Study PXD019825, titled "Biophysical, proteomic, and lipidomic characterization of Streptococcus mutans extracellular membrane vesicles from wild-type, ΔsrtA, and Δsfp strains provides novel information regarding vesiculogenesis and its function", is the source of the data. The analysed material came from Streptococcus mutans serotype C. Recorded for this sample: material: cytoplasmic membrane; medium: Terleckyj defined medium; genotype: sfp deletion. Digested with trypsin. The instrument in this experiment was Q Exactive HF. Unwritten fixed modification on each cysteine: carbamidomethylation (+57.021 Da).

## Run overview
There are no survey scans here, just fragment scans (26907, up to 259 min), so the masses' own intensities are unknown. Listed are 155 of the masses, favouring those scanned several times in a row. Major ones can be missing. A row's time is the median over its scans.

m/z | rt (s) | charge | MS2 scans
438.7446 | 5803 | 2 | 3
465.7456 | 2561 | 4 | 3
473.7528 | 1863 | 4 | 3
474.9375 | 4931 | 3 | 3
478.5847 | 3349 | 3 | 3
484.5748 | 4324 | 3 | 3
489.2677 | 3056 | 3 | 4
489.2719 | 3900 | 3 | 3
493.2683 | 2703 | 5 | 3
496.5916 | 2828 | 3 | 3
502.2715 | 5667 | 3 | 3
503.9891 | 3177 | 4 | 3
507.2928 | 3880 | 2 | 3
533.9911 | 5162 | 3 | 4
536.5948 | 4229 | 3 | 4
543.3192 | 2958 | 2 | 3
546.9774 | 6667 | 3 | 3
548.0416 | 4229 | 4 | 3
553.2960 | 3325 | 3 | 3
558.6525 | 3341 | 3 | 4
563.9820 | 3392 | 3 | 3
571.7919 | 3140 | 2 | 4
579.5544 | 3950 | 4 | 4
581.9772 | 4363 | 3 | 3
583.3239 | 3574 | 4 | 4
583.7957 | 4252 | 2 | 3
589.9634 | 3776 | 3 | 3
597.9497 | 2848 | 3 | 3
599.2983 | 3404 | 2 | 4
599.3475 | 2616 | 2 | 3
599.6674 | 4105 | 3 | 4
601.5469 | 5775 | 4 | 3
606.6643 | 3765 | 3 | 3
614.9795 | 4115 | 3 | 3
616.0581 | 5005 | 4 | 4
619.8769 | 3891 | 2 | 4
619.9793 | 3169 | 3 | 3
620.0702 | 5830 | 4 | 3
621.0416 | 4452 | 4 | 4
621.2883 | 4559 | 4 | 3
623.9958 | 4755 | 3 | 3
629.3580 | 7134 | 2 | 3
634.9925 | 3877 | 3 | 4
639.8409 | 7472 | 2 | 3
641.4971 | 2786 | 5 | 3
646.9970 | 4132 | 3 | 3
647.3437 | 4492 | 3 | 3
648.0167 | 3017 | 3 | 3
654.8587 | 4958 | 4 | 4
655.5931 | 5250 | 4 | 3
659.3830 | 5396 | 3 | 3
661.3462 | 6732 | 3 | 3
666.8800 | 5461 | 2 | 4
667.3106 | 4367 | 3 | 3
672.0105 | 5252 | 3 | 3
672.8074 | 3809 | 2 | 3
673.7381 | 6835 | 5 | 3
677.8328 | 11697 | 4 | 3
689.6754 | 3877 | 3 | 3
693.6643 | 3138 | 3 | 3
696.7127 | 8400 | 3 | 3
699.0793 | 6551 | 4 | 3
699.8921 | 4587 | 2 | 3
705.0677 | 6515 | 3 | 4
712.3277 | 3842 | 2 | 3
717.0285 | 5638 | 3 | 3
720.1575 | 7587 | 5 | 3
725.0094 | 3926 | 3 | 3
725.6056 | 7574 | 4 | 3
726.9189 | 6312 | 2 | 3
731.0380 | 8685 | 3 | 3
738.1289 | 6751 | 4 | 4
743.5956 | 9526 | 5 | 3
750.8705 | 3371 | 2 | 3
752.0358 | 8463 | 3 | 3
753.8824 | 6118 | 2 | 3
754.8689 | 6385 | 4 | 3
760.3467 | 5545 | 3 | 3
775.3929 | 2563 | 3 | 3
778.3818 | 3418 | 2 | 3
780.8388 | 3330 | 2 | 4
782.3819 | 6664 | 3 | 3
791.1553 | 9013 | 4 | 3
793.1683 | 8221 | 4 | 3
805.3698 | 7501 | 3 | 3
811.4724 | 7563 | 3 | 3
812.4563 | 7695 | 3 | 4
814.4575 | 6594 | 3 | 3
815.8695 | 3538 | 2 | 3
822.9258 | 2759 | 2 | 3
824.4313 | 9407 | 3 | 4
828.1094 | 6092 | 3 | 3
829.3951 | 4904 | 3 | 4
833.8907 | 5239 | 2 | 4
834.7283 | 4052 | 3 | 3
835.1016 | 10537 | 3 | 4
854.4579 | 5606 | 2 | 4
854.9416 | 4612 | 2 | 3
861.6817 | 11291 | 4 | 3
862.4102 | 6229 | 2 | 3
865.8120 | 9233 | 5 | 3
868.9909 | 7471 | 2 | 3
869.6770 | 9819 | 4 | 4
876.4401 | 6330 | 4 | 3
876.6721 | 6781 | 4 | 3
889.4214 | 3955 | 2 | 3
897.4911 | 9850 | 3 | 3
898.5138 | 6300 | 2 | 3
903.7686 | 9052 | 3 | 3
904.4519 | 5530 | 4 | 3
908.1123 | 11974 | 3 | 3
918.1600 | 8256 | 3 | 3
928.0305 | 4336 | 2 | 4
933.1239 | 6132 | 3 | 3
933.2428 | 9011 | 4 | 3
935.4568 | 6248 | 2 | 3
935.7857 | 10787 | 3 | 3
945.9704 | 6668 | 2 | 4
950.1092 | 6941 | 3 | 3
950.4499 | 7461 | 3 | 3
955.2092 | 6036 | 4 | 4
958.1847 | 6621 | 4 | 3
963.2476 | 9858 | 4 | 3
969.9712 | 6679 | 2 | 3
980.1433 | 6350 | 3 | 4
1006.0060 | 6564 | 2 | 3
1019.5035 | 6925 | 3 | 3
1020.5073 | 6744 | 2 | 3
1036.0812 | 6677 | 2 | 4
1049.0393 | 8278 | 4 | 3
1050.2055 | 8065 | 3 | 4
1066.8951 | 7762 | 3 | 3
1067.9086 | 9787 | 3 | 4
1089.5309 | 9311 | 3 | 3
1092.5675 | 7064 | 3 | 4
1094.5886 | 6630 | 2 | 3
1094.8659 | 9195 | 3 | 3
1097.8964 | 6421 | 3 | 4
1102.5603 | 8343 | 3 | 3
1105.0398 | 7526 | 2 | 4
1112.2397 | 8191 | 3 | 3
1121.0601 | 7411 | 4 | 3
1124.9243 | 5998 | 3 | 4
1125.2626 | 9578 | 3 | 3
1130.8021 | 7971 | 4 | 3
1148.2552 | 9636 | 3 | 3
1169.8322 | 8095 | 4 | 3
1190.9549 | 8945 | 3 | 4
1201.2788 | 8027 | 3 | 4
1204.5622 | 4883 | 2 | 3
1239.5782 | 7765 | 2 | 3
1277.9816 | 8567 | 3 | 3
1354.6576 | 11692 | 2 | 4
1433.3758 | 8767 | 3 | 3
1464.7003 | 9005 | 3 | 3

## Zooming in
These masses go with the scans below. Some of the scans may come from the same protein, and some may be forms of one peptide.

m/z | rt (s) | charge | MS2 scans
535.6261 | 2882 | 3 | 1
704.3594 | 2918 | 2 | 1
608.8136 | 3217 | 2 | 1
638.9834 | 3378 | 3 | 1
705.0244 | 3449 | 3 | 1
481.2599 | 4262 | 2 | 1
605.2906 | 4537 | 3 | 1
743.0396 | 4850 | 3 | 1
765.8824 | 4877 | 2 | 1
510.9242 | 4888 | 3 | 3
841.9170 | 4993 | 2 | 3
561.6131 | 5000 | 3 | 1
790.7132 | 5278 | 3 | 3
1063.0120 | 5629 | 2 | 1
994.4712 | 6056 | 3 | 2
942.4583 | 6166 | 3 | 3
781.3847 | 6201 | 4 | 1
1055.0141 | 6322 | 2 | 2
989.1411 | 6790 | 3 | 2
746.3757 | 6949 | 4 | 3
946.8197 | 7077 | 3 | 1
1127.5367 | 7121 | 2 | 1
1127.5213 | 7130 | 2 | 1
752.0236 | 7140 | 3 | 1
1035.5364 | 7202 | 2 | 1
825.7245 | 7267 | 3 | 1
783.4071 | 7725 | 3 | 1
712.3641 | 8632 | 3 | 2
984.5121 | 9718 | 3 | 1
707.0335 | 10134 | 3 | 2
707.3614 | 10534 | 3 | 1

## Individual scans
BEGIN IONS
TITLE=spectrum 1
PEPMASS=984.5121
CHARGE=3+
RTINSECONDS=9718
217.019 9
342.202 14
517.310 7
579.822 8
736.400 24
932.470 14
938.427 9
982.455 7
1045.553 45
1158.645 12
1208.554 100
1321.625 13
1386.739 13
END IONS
Candidates, best first: {"ALEKDFDLILLDLMLPEMDGYEVIR": "probable, 90%"}
Interpreted peaks: 342.202 [DLI internal], 579.822 [b10^2], 736.400 [y6], 932.470 [b8], 982.455 [y8], 1045.553 [b9], 1158.645 [b10], 1208.554 [y10], 1321.625 [y11], 1386.739 [b12]

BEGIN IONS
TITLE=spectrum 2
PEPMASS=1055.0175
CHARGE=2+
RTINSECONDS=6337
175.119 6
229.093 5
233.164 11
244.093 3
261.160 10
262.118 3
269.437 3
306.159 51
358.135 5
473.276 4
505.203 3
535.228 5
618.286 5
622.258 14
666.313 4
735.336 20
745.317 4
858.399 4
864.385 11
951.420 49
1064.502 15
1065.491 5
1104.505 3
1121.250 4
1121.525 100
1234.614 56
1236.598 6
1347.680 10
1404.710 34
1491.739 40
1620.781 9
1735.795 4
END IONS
Candidates, best first: {"IFNNESGLLGISELSNDMR": "confident, 99%"}
Interpreted peaks: 175.119 [y1], 229.093 [NN internal], 233.164 [a2], 244.093 [NE internal], 261.160 [b2], 262.118 [FN internal], 306.159 [y2], 358.135 [NNE internal], 505.203 [FNNE internal], 535.228 [y4], 618.286 [b5], 622.258 [y5], 735.336 [y6], 745.317 [b7-17], 858.399 [b8-17], 864.385 [y7], 951.420 [y8], 1064.502 [y9], 1104.505 [y10-17], 1121.525 [y10], 1234.614 [y11], 1347.680 [y12], 1404.710 [y13], 1491.739 [y14], 1620.781 [y15]

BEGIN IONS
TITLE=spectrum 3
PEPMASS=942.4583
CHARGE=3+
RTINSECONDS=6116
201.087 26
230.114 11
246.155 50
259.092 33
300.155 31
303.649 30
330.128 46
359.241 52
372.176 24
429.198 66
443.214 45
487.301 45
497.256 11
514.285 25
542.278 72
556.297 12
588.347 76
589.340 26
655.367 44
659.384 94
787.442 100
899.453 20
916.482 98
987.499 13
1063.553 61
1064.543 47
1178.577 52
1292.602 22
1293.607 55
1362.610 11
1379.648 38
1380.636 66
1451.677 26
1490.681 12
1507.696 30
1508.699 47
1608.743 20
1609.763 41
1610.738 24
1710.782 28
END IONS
Candidates, best first: unknown
Seems to contain ions of: VAEEIIFNAQTTGASNDFEQATQLAR, charge 3, m/z 942.13; its peaks: 246.155 [y2], 300.155 [b3], 359.241 [y3], 429.198 [b4], 487.301 [y4], 588.347 [y5], 655.367 [b6], 659.384 [y6], 787.442 [y7], 916.482 [b8], 1063.553 [y9], 1178.577 [y10], 1379.648 [y12]

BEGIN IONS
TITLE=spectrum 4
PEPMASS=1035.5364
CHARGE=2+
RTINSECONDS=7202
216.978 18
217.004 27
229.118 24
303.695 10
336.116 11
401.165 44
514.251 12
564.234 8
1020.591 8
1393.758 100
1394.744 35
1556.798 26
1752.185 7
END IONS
Candidates, best first: {"GDIDIYPEFTGTITSSLLK": "possible, 60%"}
Interpreted peaks: 229.118 [DI internal], 401.165 [b4], 514.251 [b5], 1020.591 [y10], 1393.758 [y13], 1556.798 [y14]

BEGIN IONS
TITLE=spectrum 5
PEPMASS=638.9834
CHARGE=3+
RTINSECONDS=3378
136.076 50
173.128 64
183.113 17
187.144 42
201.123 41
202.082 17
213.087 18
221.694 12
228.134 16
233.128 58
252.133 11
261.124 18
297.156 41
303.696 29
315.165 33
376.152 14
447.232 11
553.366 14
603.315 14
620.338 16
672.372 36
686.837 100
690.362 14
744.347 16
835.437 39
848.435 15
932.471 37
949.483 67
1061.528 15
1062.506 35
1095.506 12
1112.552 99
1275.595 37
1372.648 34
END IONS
Candidates, best first: {"GGISIDPYYNYGRPNTK": "confident, 99%"}
Interpreted peaks: 136.076 [imm Y], 173.128 [IS-28 internal], 183.113 [IS-18 internal], 201.123 [IS internal], 213.087 [DP internal], 228.134 [b3], 233.128 [PY-28 internal], 261.124 [PY internal], 297.156 [b4-18], 315.165 [b4], 376.152 [DPY internal], 672.372 [y6], 686.837 [y11^2], 744.347 [y12^2], 835.437 [y7], 932.471 [y8-17], 949.483 [y8], 1062.506 [b10-18], 1095.506 [y9-17], 1112.552 [y9], 1275.595 [y10], 1372.648 [y11]

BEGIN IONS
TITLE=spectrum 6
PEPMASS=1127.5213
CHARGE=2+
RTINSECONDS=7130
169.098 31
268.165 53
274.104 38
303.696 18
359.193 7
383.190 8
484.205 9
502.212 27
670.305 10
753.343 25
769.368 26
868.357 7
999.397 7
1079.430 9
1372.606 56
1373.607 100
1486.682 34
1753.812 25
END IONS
Candidates, best first: {"TGDLDPAVIPYLMDNTEDFK": "probable, 90%"}
Interpreted peaks: 169.098 [PA internal], 268.165 [PAV internal], 274.104 [b3], 383.190 [DPAV internal], 484.205 [b5-18], 502.212 [b5], 670.305 [b7], 753.343 [y6], 769.368 [b8], 868.357 [y7], 999.397 [y8], 1372.606 [y11]

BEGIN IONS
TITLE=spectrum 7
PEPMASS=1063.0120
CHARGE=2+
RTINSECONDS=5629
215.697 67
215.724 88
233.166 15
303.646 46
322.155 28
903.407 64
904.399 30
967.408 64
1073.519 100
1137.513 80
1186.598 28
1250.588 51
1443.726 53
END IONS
Compared with scan 2, the neutral mass is about 15.99 Da heavier. Moved by the same mass: that scan's y2 to 322.155, y8 to 967.408, y10 to 1137.513, y11 to 1250.588.
Candidates, best first: {"IFNNESGLLGISELSNDM(+15.99)R": "possible, 60%"}
Interpreted peaks: 233.166 [a2], 322.155 [y2], 967.408 [y8], 1073.519 [y10-64], 1137.513 [y10], 1186.598 [y11-64], 1250.588 [y11]

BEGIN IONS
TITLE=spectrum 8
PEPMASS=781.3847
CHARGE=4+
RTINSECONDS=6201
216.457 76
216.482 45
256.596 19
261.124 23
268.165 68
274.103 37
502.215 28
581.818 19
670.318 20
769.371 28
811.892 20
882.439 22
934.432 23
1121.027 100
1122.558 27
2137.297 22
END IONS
Candidates, best first: {"TGDLDPAVIPYLMDN(+0.98)TEDFKTPEDIRR": "unlikely, 30%"}
Interpreted peaks: 268.165 [PAV internal], 274.103 [b3], 502.215 [b5], 769.371 [b8], 934.432 [y15^2], 1121.027 [y18^2]

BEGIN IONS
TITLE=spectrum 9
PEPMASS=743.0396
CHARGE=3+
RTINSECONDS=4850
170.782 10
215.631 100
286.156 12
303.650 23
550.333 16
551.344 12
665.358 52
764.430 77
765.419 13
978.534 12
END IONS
Candidates, best first: {"VWKYDQEAETNVVDVYIR": "possible, 60%"}
Interpreted peaks: 286.156 [b2], 550.333 [y4], 665.358 [y5], 764.430 [y6]

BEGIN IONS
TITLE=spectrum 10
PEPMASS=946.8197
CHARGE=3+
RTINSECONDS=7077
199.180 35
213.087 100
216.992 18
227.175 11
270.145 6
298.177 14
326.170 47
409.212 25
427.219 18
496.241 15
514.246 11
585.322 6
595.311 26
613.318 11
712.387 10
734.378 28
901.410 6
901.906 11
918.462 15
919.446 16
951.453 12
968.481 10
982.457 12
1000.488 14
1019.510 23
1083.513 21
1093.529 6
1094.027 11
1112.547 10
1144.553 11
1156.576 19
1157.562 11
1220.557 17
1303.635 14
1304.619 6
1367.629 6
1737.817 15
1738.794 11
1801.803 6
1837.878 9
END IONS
Candidates, best first: {"ILPDITSVVVFDTAFHTTM(+15.99)PEVAYR": "probable, 90%"}
Interpreted peaks: 199.180 [a2], 227.175 [b2], 326.170 [LPD internal], 409.212 [y3], 427.219 [PDIT internal], 514.246 [PDITS internal], 613.318 [PDITSV internal], 734.378 [y6], 901.410 [y15^2], 901.906 [y15^2 M+1], 918.462 [y8-64], 968.481 [y17-64^2], 982.457 [y8], 1000.488 [y17^2], 1019.510 [y9-64], 1083.513 [y9], 1093.529 [y19^2], 1094.027 [y19^2 M+1], 1220.557 [y10], 1303.635 [y11-64], 1367.629 [y11], 1737.817 [y15-64], 1801.803 [y15]

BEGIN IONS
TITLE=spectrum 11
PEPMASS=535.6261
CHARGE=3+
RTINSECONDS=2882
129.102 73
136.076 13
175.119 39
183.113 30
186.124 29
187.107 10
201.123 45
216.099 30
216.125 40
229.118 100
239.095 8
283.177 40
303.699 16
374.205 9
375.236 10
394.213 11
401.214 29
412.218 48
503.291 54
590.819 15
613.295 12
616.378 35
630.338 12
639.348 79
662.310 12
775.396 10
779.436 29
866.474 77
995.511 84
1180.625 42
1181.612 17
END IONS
Candidates, best first: {"IDVPGKESYIQTVR": "confident, 99%"}
Interpreted peaks: 136.076 [imm Y], 175.119 [y1], 186.124 [GK internal], 201.123 [a2], 229.118 [b2], 283.177 [PGK internal], 375.236 [y3], 412.218 [PGKE internal], 503.291 [y4], 590.819 [y10^2], 616.378 [y5], 630.338 [y11-18^2], 639.348 [y11^2], 662.310 [PGKESY internal], 779.436 [y6], 866.474 [y7], 995.511 [y8], 1180.625 [y10]

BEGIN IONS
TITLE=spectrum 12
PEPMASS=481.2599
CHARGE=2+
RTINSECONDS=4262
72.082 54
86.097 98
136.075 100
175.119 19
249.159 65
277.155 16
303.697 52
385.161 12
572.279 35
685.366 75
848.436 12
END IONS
Candidates, best first: {"LYLFSYR": "confident, 99%"}
Interpreted peaks: 86.097 [imm L/I], 136.075 [imm Y], 175.119 [y1], 249.159 [a2], 277.155 [b2], 572.279 [y4], 685.366 [y5], 848.436 [y6]

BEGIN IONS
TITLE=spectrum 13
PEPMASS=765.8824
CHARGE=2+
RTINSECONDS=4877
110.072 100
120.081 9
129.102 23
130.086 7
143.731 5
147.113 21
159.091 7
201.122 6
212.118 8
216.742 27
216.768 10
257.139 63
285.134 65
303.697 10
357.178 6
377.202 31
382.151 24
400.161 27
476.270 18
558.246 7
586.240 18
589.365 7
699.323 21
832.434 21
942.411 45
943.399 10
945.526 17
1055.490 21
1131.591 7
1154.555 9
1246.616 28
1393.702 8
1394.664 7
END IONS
Candidates, best first: {"HFDWLGADIVTEK": "confident, 99%"}
Interpreted peaks: 110.072 [imm H], 120.081 [imm F], 129.102 [y1-18], 130.086 [y1-17], 147.113 [y1], 159.091 [imm W], 201.122 [VT internal], 257.139 [a2], 285.134 [b2], 357.178 [LGAD internal], 377.202 [y3], 382.151 [b3-18], 400.161 [b3], 476.270 [y4], 558.246 [a4], 586.240 [b4], 589.365 [y5], 699.323 [b5], 832.434 [y8], 942.411 [b8], 945.526 [y9], 1055.490 [b9], 1131.591 [y10], 1154.555 [b10], 1246.616 [y11], 1393.702 [y12]

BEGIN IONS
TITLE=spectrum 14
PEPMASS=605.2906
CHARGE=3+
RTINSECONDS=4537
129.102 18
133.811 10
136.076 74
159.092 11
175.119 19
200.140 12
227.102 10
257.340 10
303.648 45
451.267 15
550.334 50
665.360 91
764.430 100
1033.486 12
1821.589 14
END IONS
Candidates, best first: {"YDQEAETNVVDVYIR": "probable, 90%"}
Interpreted peaks: 136.076 [imm Y], 175.119 [y1], 451.267 [y3], 550.334 [y4], 665.360 [y5], 764.430 [y6]

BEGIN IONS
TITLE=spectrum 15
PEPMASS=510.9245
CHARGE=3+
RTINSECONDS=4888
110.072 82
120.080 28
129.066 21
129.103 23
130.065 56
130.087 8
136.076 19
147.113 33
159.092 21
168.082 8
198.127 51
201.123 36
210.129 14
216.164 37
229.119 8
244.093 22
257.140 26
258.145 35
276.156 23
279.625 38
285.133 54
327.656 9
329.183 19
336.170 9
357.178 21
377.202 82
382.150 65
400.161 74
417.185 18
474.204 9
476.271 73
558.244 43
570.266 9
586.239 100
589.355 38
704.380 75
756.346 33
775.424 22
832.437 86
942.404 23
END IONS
Same neutral mass as scan 13, at another charge and at about the same time. Shared peaks include scan 13's b3, b4, b8, y1, y3, y4, y5 and y8.
Candidates, best first: {"HFDWLGADIVTEK": "confident, 99%"}
Interpreted peaks: 110.072 [imm H], 120.080 [imm F], 129.066 [GA internal], 129.103 [y1-18], 130.087 [y1-17], 147.113 [y1], 159.092 [imm W], 201.123 [VT internal], 229.119 [DI internal], 244.093 [GAD internal], 257.140 [a2], 258.145 [y2-18], 276.156 [y2], 285.133 [b2], 357.178 [LGAD internal], 377.202 [y3], 382.150 [b3-18], 400.161 [b3], 476.271 [y4], 558.244 [a4], 586.239 [b4], 589.355 [y5], 704.380 [y6], 756.346 [b6], 775.424 [y7], 832.437 [y8], 942.404 [b8]

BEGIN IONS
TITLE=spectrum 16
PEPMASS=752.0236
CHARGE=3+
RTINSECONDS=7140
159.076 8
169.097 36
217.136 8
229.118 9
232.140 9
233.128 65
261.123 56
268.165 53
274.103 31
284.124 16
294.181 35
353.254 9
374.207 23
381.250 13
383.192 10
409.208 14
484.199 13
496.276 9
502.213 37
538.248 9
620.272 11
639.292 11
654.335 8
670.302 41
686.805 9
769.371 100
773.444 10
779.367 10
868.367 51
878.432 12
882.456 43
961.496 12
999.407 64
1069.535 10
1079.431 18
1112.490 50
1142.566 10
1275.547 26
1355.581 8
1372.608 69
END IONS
The same neutral mass as scan 6, in a different charge state and at about the same time. Recurring here: scan 6's b3, b5, b7, b8, y7, y8 and y11.
Candidates, best first: {"TGDLDPAVIPYLMDNTEDFK": "confident, 99%"}
Interpreted peaks: 159.076 [b2], 169.097 [PA internal], 229.118 [DL internal], 233.128 [PY-28 internal], 261.123 [PY internal], 268.165 [PAV internal], 274.103 [b3], 284.124 [DPA internal], 294.181 [y2], 374.207 [IPY internal], 381.250 [PAVI internal], 383.192 [DPAV internal], 409.208 [y3], 484.199 [b5-18], 502.213 [b5], 538.248 [y4], 620.272 [PYLMD internal], 639.292 [y5], 670.302 [b7], 686.805 [y11^2], 769.371 [b8], 868.367 [y7], 882.456 [b9], 961.496 [b10-18], 999.407 [y8], 1112.490 [y9], 1142.566 [b11], 1275.547 [y10], 1355.581 [y11-17], 1372.608 [y11]

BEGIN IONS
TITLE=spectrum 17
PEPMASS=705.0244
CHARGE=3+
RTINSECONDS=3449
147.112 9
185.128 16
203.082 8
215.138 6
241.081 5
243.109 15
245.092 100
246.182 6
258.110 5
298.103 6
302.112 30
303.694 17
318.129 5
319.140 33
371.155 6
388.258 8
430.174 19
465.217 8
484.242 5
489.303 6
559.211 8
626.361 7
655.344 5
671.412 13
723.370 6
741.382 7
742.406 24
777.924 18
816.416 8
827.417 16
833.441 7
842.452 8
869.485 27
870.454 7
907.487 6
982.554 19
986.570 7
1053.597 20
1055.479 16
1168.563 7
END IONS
Candidates, best first: {"FN(-17.03)GQEASETLAIKDHTAAVK": "likely, 70%"}
Interpreted peaks: 147.112 [y1], 185.128 [LA internal], 215.138 [TL internal], 245.092 [b2], 246.182 [y2], 258.110 [QE internal], 302.112 [b3], 318.129 [SET internal], 388.258 [y4], 430.174 [b4], 489.303 [y5], 559.211 [b5], 626.361 [y6], 723.370 [y7-18], 741.382 [y7], 742.406 [y14^2], 777.924 [y15^2], 833.441 [y16-18^2], 842.452 [y16^2], 869.485 [y8], 982.554 [y9], 1053.597 [y10]

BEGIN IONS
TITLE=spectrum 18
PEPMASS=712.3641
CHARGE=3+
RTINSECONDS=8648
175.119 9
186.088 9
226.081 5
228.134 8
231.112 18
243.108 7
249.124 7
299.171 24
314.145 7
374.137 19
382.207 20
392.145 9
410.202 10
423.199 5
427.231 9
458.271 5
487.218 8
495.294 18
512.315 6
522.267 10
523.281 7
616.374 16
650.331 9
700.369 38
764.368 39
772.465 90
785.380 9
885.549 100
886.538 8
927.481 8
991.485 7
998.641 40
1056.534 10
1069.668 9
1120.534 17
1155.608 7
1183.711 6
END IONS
Candidates, best first: {"EFDLLNALVENINQVM(+15.99)TR": "probable, 90%"}
Interpreted peaks: 175.119 [y1], 249.124 [a2], 299.171 [LNA internal], 374.137 [b3-18], 392.145 [b3], 423.199 [y3], 458.271 [y4-64], 487.218 [b4-18], 522.267 [y4], 650.331 [y5], 700.369 [y6-64], 764.368 [y6], 785.380 [b7-18], 991.485 [y8], 1056.534 [y9-64], 1120.534 [y9], 1155.608 [y10-64]
Looks chimeric with: LGANAILGVSIAVAR, charge 2, m/z 712.93; its peaks: 616.374 [y6], 772.465 [y8], 885.549 [y9], 1069.668 [y11], 1183.711 [y12]

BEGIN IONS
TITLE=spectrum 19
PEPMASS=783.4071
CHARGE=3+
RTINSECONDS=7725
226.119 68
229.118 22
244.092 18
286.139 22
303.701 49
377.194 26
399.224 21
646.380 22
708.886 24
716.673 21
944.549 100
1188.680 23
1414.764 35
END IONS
Candidates, best first: {"LDGIYCPGHNFVEIVQLFVK": "possible, 60%"}
Interpreted peaks: 229.118 [b2], 286.139 [b3], 399.224 [b4]

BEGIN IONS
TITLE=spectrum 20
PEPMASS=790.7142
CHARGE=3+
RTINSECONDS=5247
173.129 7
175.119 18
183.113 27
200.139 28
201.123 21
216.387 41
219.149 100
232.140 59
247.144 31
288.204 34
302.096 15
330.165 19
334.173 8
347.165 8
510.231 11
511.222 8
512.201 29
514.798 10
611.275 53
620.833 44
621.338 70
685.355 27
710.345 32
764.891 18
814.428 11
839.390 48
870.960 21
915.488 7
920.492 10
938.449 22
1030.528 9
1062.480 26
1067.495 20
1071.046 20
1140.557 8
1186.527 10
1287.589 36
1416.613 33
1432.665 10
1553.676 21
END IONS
Candidates, best first: {"FVSLELQHEGYEVEVTYDGR": "confident, 99%"}
Interpreted peaks: 173.129 [SL-28 internal], 175.119 [y1], 183.113 [SL-18 internal], 201.123 [SL internal], 219.149 [a2], 232.140 [y2], 247.144 [b2], 330.165 [SLE internal], 334.173 [b3], 347.165 [y3], 510.231 [y4], 611.275 [y5], 710.345 [y6], 839.390 [y7], 938.449 [y8], 1062.480 [y18^2], 1067.495 [y9], 1140.557 [b10], 1287.589 [y11], 1416.613 [y12], 1432.665 [b12], 1553.676 [y13]

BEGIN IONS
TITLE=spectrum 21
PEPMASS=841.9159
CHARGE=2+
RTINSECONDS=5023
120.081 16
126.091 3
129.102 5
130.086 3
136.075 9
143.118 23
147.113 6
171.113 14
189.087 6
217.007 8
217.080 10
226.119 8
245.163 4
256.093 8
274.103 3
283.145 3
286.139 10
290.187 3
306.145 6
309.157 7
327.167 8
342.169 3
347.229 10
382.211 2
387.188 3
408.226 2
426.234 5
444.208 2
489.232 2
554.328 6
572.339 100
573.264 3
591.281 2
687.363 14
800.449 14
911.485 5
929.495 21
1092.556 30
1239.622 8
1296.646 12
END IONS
Candidates, best first: {"GLDTGFYELDPQTVK": "confident, 99%"}
Interpreted peaks: 120.081 [imm F], 129.102 [y1-18], 130.086 [y1-17], 136.075 [imm Y], 143.118 [a2], 147.113 [y1], 171.113 [b2], 189.087 [DT-28 internal], 217.080 [DT internal], 226.119 [PQ internal], 256.093 [DTG-18 internal], 274.103 [DTG internal], 286.139 [b3], 306.145 [TGF internal], 309.157 [PQT-18 internal], 327.167 [PQT internal], 347.229 [y3], 387.188 [b4], 426.234 [PQTV internal], 444.208 [b5], 554.328 [y5-18], 572.339 [y5], 573.264 [b6-18], 591.281 [b6], 687.363 [y6], 800.449 [y7], 911.485 [y8-18], 929.495 [y8], 1092.556 [y9], 1239.622 [y10], 1296.646 [y11]

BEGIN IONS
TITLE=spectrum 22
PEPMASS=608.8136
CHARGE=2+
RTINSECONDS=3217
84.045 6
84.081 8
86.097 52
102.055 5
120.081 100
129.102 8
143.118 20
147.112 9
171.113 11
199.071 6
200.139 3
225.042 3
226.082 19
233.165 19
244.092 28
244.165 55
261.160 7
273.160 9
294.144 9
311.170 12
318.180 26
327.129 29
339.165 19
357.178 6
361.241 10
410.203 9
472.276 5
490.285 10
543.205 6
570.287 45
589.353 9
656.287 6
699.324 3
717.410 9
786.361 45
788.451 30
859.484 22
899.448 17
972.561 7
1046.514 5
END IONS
Candidates, best first: {"GLFLSEPNDPK": "confident, 99%"}
Interpreted peaks: 84.045 [imm E-18], 84.081 [imm K-17], 86.097 [imm L/I], 102.055 [imm E], 120.081 [imm F], 129.102 [y1-18], 143.118 [a2], 147.112 [y1], 171.113 [b2], 233.165 [LF-28 internal], 244.165 [y2], 261.160 [LF internal], 318.180 [b3], 327.129 [PND internal], 570.287 [y5], 699.324 [y6], 786.361 [y7], 899.448 [y8], 1046.514 [y9]
Looks chimeric with: ENLAAQVETLK, charge 2, m/z 608.33; its peaks: 244.092 [b2], 357.178 [b3], 361.241 [y3], 490.285 [y4], 589.353 [y5], 717.410 [y6], 788.451 [y7], 859.484 [y8]

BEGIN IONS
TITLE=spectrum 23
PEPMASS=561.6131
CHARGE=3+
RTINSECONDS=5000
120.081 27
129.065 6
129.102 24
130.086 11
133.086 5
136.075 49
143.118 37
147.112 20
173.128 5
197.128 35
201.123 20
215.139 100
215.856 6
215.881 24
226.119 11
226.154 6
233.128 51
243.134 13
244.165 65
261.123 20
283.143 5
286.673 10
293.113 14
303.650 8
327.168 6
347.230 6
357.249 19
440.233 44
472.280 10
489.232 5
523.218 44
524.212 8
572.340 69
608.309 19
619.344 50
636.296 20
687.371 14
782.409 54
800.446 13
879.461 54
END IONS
The same neutral mass as scan 21, in a different charge state and at about the same time. Recurring here: that scan's y1, y3, y5, y6 and y7.
Candidates, best first: {"GLDTGFYELDPQTVK": "probable, 90%"}
Interpreted peaks: 120.081 [imm F], 129.102 [y1-18], 130.086 [y1-17], 136.075 [imm Y], 143.118 [a2], 147.112 [y1], 286.673 [y5^2], 327.168 [PQT internal], 347.230 [y3], 572.340 [y5], 687.371 [y6], 800.446 [y7]
Looks chimeric with: ELPYFDLPK, charge 2, m/z 561.30; its peaks: 243.134 [b2], 244.165 [y2], 357.249 [y3], 619.344 [y5], 782.409 [y6], 879.461 [y7]

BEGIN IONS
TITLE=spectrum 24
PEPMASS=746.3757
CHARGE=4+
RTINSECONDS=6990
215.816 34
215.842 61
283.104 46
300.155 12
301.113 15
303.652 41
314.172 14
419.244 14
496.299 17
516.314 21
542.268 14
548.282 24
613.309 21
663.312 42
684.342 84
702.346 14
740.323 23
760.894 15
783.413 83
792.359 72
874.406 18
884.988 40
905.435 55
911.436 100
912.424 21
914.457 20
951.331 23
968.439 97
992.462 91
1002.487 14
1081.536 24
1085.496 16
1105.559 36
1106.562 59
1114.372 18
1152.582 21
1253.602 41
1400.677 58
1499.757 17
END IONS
Candidates, best first: {"HIGAYAAVMNGVDAIVFTAGIGENDAHIR": "probable, 90%"}
Interpreted peaks: 283.104 [GEN-18 internal], 300.155 [DAI internal], 301.113 [GEN internal], 496.299 [y4], 542.268 [b5], 613.309 [b6], 684.342 [b7], 783.413 [b8], 911.436 [y8], 914.457 [b9], 1081.536 [y10], 1152.582 [y11], 1253.602 [y12], 1400.677 [y13], 1499.757 [y14]

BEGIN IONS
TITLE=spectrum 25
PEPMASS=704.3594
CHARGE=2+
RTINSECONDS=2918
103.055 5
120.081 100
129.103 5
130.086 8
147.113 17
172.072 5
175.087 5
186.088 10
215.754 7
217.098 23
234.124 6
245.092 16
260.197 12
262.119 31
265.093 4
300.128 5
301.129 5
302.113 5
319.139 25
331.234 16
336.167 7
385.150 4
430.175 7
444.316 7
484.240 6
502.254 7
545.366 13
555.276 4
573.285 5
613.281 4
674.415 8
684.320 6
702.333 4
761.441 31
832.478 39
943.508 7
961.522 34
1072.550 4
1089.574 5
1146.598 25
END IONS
Candidates, best first: {"FNGQEASETLAIK": "confident, 99%"}
Interpreted peaks: 120.081 [imm F], 129.103 [y1-18], 130.086 [y1-17], 147.113 [y1], 172.072 [NG internal], 186.088 [GQ internal], 234.124 [a2], 245.092 [b2-17], 260.197 [y2], 262.119 [b2], 300.128 [NGQ internal], 301.129 [b3-18], 302.113 [b3-17], 319.139 [b3], 331.234 [y3], 430.175 [b4-17], 444.316 [y4], 545.366 [y5], 674.415 [y6], 761.441 [y7], 832.478 [y8], 943.508 [y9-18], 961.522 [y9], 1072.550 [y10-17], 1089.574 [y10], 1146.598 [y11]

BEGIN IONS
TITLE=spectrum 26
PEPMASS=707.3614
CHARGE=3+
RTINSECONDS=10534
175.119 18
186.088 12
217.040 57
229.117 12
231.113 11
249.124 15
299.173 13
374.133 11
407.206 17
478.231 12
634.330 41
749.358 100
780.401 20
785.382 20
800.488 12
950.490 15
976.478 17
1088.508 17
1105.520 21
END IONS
Compared with scan 18, this peptide measures about 15.01 Da lighter. Recurring here: scan 18's y1. Shifted by that mass: that scan's y6 to 749.358, y8 to 976.478, y9 to 1105.520.
Candidates, best first: {"EFDLLNALVENIN(+0.98)QVMTR": "probable, 85%"}
Interpreted peaks: 175.119 [y1], 186.088 [NA internal], 229.117 [DL internal], 231.113 [VM internal], 249.124 [a2], 374.133 [b3-18], 407.206 [y3], 634.330 [y5], 749.358 [y6], 785.382 [b7-18], 976.478 [y8], 1088.508 [y9-17], 1105.520 [y9]

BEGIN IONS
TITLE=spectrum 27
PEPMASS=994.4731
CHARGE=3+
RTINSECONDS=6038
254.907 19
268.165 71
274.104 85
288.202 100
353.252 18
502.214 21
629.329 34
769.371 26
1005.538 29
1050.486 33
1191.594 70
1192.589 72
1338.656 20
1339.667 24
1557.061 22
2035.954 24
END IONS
Relative to scan 16, the neutral mass is about 727.35 Da heavier. Shared peaks include that scan's b3, b5 and b8. Shifted by that mass, divided by the ion's charge: that scan's y11^2 to 1050.486 (y17^2 here).
Candidates, best first: {"TGDLDPAVIPYLM(+15.99)DNTEDFKTPEDIR": "probable, 90%"}
Interpreted peaks: 268.165 [PAV internal], 274.104 [b3], 288.202 [y2], 502.214 [b5], 629.329 [y5], 769.371 [b8], 1005.538 [y8], 1050.486 [y17^2], 2035.954 [y17-64]

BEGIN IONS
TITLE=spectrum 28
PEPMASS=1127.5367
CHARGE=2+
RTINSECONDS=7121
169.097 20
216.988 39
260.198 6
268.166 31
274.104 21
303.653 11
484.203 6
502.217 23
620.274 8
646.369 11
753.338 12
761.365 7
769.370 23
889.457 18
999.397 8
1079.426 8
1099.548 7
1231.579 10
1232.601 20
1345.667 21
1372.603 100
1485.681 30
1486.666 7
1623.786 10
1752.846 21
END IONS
The same neutral mass as scan 16, at another charge and at about the same time. The peaks in common include scan 16's b3, b5, b8, y8 and y11.
Candidates, best first: {"TGDLDPAVIPYLMDNTEDFK": "probable, 90%"}
Interpreted peaks: 169.097 [PA internal], 268.166 [PAV internal], 274.104 [b3], 484.203 [b5-18], 502.217 [b5], 620.274 [PYLMD internal], 753.338 [y6], 769.370 [b8], 999.397 [y8], 1372.603 [y11], 1485.681 [y12], 1752.846 [y15]

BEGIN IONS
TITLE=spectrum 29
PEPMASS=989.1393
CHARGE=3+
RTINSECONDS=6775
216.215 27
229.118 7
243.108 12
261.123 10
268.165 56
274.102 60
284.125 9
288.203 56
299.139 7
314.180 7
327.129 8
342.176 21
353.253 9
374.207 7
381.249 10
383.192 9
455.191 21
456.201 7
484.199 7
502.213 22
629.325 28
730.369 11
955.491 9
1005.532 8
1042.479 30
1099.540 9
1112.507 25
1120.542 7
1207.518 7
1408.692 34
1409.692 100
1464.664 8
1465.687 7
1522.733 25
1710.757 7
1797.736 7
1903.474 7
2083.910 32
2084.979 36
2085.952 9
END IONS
Relative to scan 27, this peptide measures about 16.00 Da lighter. The peaks in common include scan 27's b3, b5, y2, y5 and y8. Moved by the same mass, divided by the ion's charge: scan 27's y17^2 to 1042.479.
Candidates, best first: {"TGDLDPAVIPYLMDNTEDFKTPEDIR": "probable, 90%"}
Interpreted peaks: 268.165 [PAV internal], 274.102 [b3], 284.125 [DPA internal], 288.203 [y2], 374.207 [IPY internal], 381.249 [PAVI internal], 383.192 [DPAV internal], 484.199 [b5-18], 502.213 [b5], 629.325 [y5], 730.369 [y6], 1005.532 [y8], 1042.479 [y17^2], 1710.757 [y14]

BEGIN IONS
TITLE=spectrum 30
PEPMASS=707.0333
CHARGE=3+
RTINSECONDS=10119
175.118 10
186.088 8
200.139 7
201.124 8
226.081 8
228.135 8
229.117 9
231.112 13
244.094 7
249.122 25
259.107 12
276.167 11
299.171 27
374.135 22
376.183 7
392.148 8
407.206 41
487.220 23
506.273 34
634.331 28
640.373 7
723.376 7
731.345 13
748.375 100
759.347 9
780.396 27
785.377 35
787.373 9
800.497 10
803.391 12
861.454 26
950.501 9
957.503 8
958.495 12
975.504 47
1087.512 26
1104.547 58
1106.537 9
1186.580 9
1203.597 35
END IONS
Against scan 26, this peptide measures about 0.98 Da lighter. Shared peaks include that scan's y1, y3 and y5. Moved by the same mass: that scan's y6 to 748.375, y8 to 975.504, y9 to 1104.547.
Candidates, best first: {"EFDLLNALVENINQVMTR": "confident, 99%"}
Interpreted peaks: 175.118 [y1], 186.088 [NA internal], 200.139 [LN-28 internal], 201.124 [DL-28 internal], 226.081 [EN-18 internal], 228.135 [LN internal], 229.117 [DL internal], 244.094 [EN internal], 249.122 [a2], 259.107 [b2-18], 276.167 [y2], 299.171 [LNA internal], 374.135 [b3-18], 376.183 [FDL internal], 392.148 [b3], 407.206 [y3], 487.220 [b4-18], 506.273 [y4], 634.331 [y5], 731.345 [y6-17], 748.375 [y6], 785.377 [b7-18], 803.391 [b7], 861.454 [y7], 957.503 [y8-18], 975.504 [y8], 1087.512 [y9-17], 1104.547 [y9], 1186.580 [y10-17], 1203.597 [y10]

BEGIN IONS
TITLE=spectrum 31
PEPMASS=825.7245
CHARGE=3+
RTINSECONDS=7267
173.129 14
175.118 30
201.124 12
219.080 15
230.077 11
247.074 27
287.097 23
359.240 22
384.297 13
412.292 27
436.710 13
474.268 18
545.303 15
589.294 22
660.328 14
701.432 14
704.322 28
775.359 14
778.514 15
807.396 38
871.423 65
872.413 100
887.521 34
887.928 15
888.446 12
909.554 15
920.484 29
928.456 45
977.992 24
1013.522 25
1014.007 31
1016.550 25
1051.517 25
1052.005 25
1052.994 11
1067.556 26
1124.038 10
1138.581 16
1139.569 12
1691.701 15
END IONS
Candidates, best first: {"DMIEAGTFTQDQAFLFDEQIR": "probable, 90%"}
Interpreted peaks: 175.118 [y1], 219.080 [a2], 247.074 [b2], 545.303 [y4], 660.328 [y5], 807.396 [y6], 920.484 [y7], 1067.556 [y8], 1138.581 [y9]

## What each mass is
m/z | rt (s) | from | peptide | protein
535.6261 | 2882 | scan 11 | IDVPGKESYIQTVR | gcrR
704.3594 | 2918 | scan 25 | FNGQEASETLAIK | ackA
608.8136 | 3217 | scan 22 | GLFLSEPNDPK | Protease (Q8DUX5)
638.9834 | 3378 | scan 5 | GGISIDPYYNYGRPNTK | queF
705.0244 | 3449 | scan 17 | FN(-17.03)GQEASETLAIKDHTAAVK (uncertain) | ackA, if the peptide is right
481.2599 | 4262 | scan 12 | LYLFSYR | queF
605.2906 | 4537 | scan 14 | YDQEAETNVVDVYIR | gcrR
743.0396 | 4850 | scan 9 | VWKYDQEAETNVVDVYIR (uncertain) | gcrR, if the peptide is right
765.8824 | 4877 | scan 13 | HFDWLGADIVTEK | ackA
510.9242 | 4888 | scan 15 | HFDWLGADIVTEK | ackA
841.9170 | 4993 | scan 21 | GLDTGFYELDPQTVK | Protease (Q8DUX5)
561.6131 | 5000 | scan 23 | GLDTGFYELDPQTVK | Protease (Q8DUX5)
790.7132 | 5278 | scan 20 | FVSLELQHEGYEVEVTYDGR | gcrR
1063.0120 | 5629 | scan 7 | IFNNESGLLGISELSNDM(+15.99)R (uncertain) | ackA, if the peptide is right
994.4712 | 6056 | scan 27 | TGDLDPAVIPYLM(+15.99)DNTEDFKTPEDIR | ackA
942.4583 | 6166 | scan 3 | unlabelled | -
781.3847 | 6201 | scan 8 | TGDLDPAVIPYLMDN(+0.98)TEDFKTPEDIRR (only a guess) | ackA, if the peptide is right
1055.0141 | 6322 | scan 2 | IFNNESGLLGISELSNDMR | ackA
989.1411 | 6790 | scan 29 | TGDLDPAVIPYLMDNTEDFKTPEDIR | ackA
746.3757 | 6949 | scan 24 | HIGAYAAVMNGVDAIVFTAGIGENDAHIR | ackA
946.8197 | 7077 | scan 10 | ILPDITSVVVFDTAFHTTM(+15.99)PEVAYR | ackA
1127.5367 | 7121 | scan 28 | TGDLDPAVIPYLMDNTEDFK | ackA
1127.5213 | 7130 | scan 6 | TGDLDPAVIPYLMDNTEDFK | ackA
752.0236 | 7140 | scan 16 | TGDLDPAVIPYLMDNTEDFK | ackA
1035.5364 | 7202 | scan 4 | GDIDIYPEFTGTITSSLLK (uncertain) | opuBc, if the peptide is right
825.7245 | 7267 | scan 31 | DMIEAGTFTQDQAFLFDEQIR | Protease (Q8DUX5)
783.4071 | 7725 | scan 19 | LDGIYCPGHNFVEIVQLFVK (uncertain) | Protease (Q8DUX5), if the peptide is right
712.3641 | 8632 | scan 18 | EFDLLNALVENINQVM(+15.99)TR | gcrR
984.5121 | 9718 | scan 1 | ALEKDFDLILLDLMLPEMDGYEVIR | gcrR
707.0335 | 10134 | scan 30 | EFDLLNALVENINQVMTR | gcrR
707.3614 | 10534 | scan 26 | EFDLLNALVENIN(+0.98)QVMTR | gcrR

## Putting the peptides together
- Scans 1, 11, 14, 18, 20, 26 and 30: 5 peptides of Transcriptional regulatory protein DltR (gcrR, Q9S151). These scans cover residues 17-36, 42-66, 160-177, 187-201 and 207-220 of its 230 residues. Scan 9 may belong here too.
- Scans 2, 6, 10, 13, 15, 16, 24, 25, 27, 28 and 29: 7 peptides of Acetate kinase (ackA, Q8DS57). These scans cover residues 46-58, 136-160, 241-266, 268-286, 313-341 and 347-359 of its 399 residues. Scans 7, 8 and 17 may belong here too.
- Scans 5 and 12: 2 peptides of NADPH-dependent 7-cyano-7-deazaguanine reductase (queF, Q8DUL0). These scans cover residues 82-88 and 124-140 of its 162 residues.
- Scans 21, 22, 23 and 31: 3 peptides of Protease (SMU_759, Q8DUX5). These scans cover residues 195-205, 266-286 and 294-308 of its 308 residues. Scan 19 may belong here too.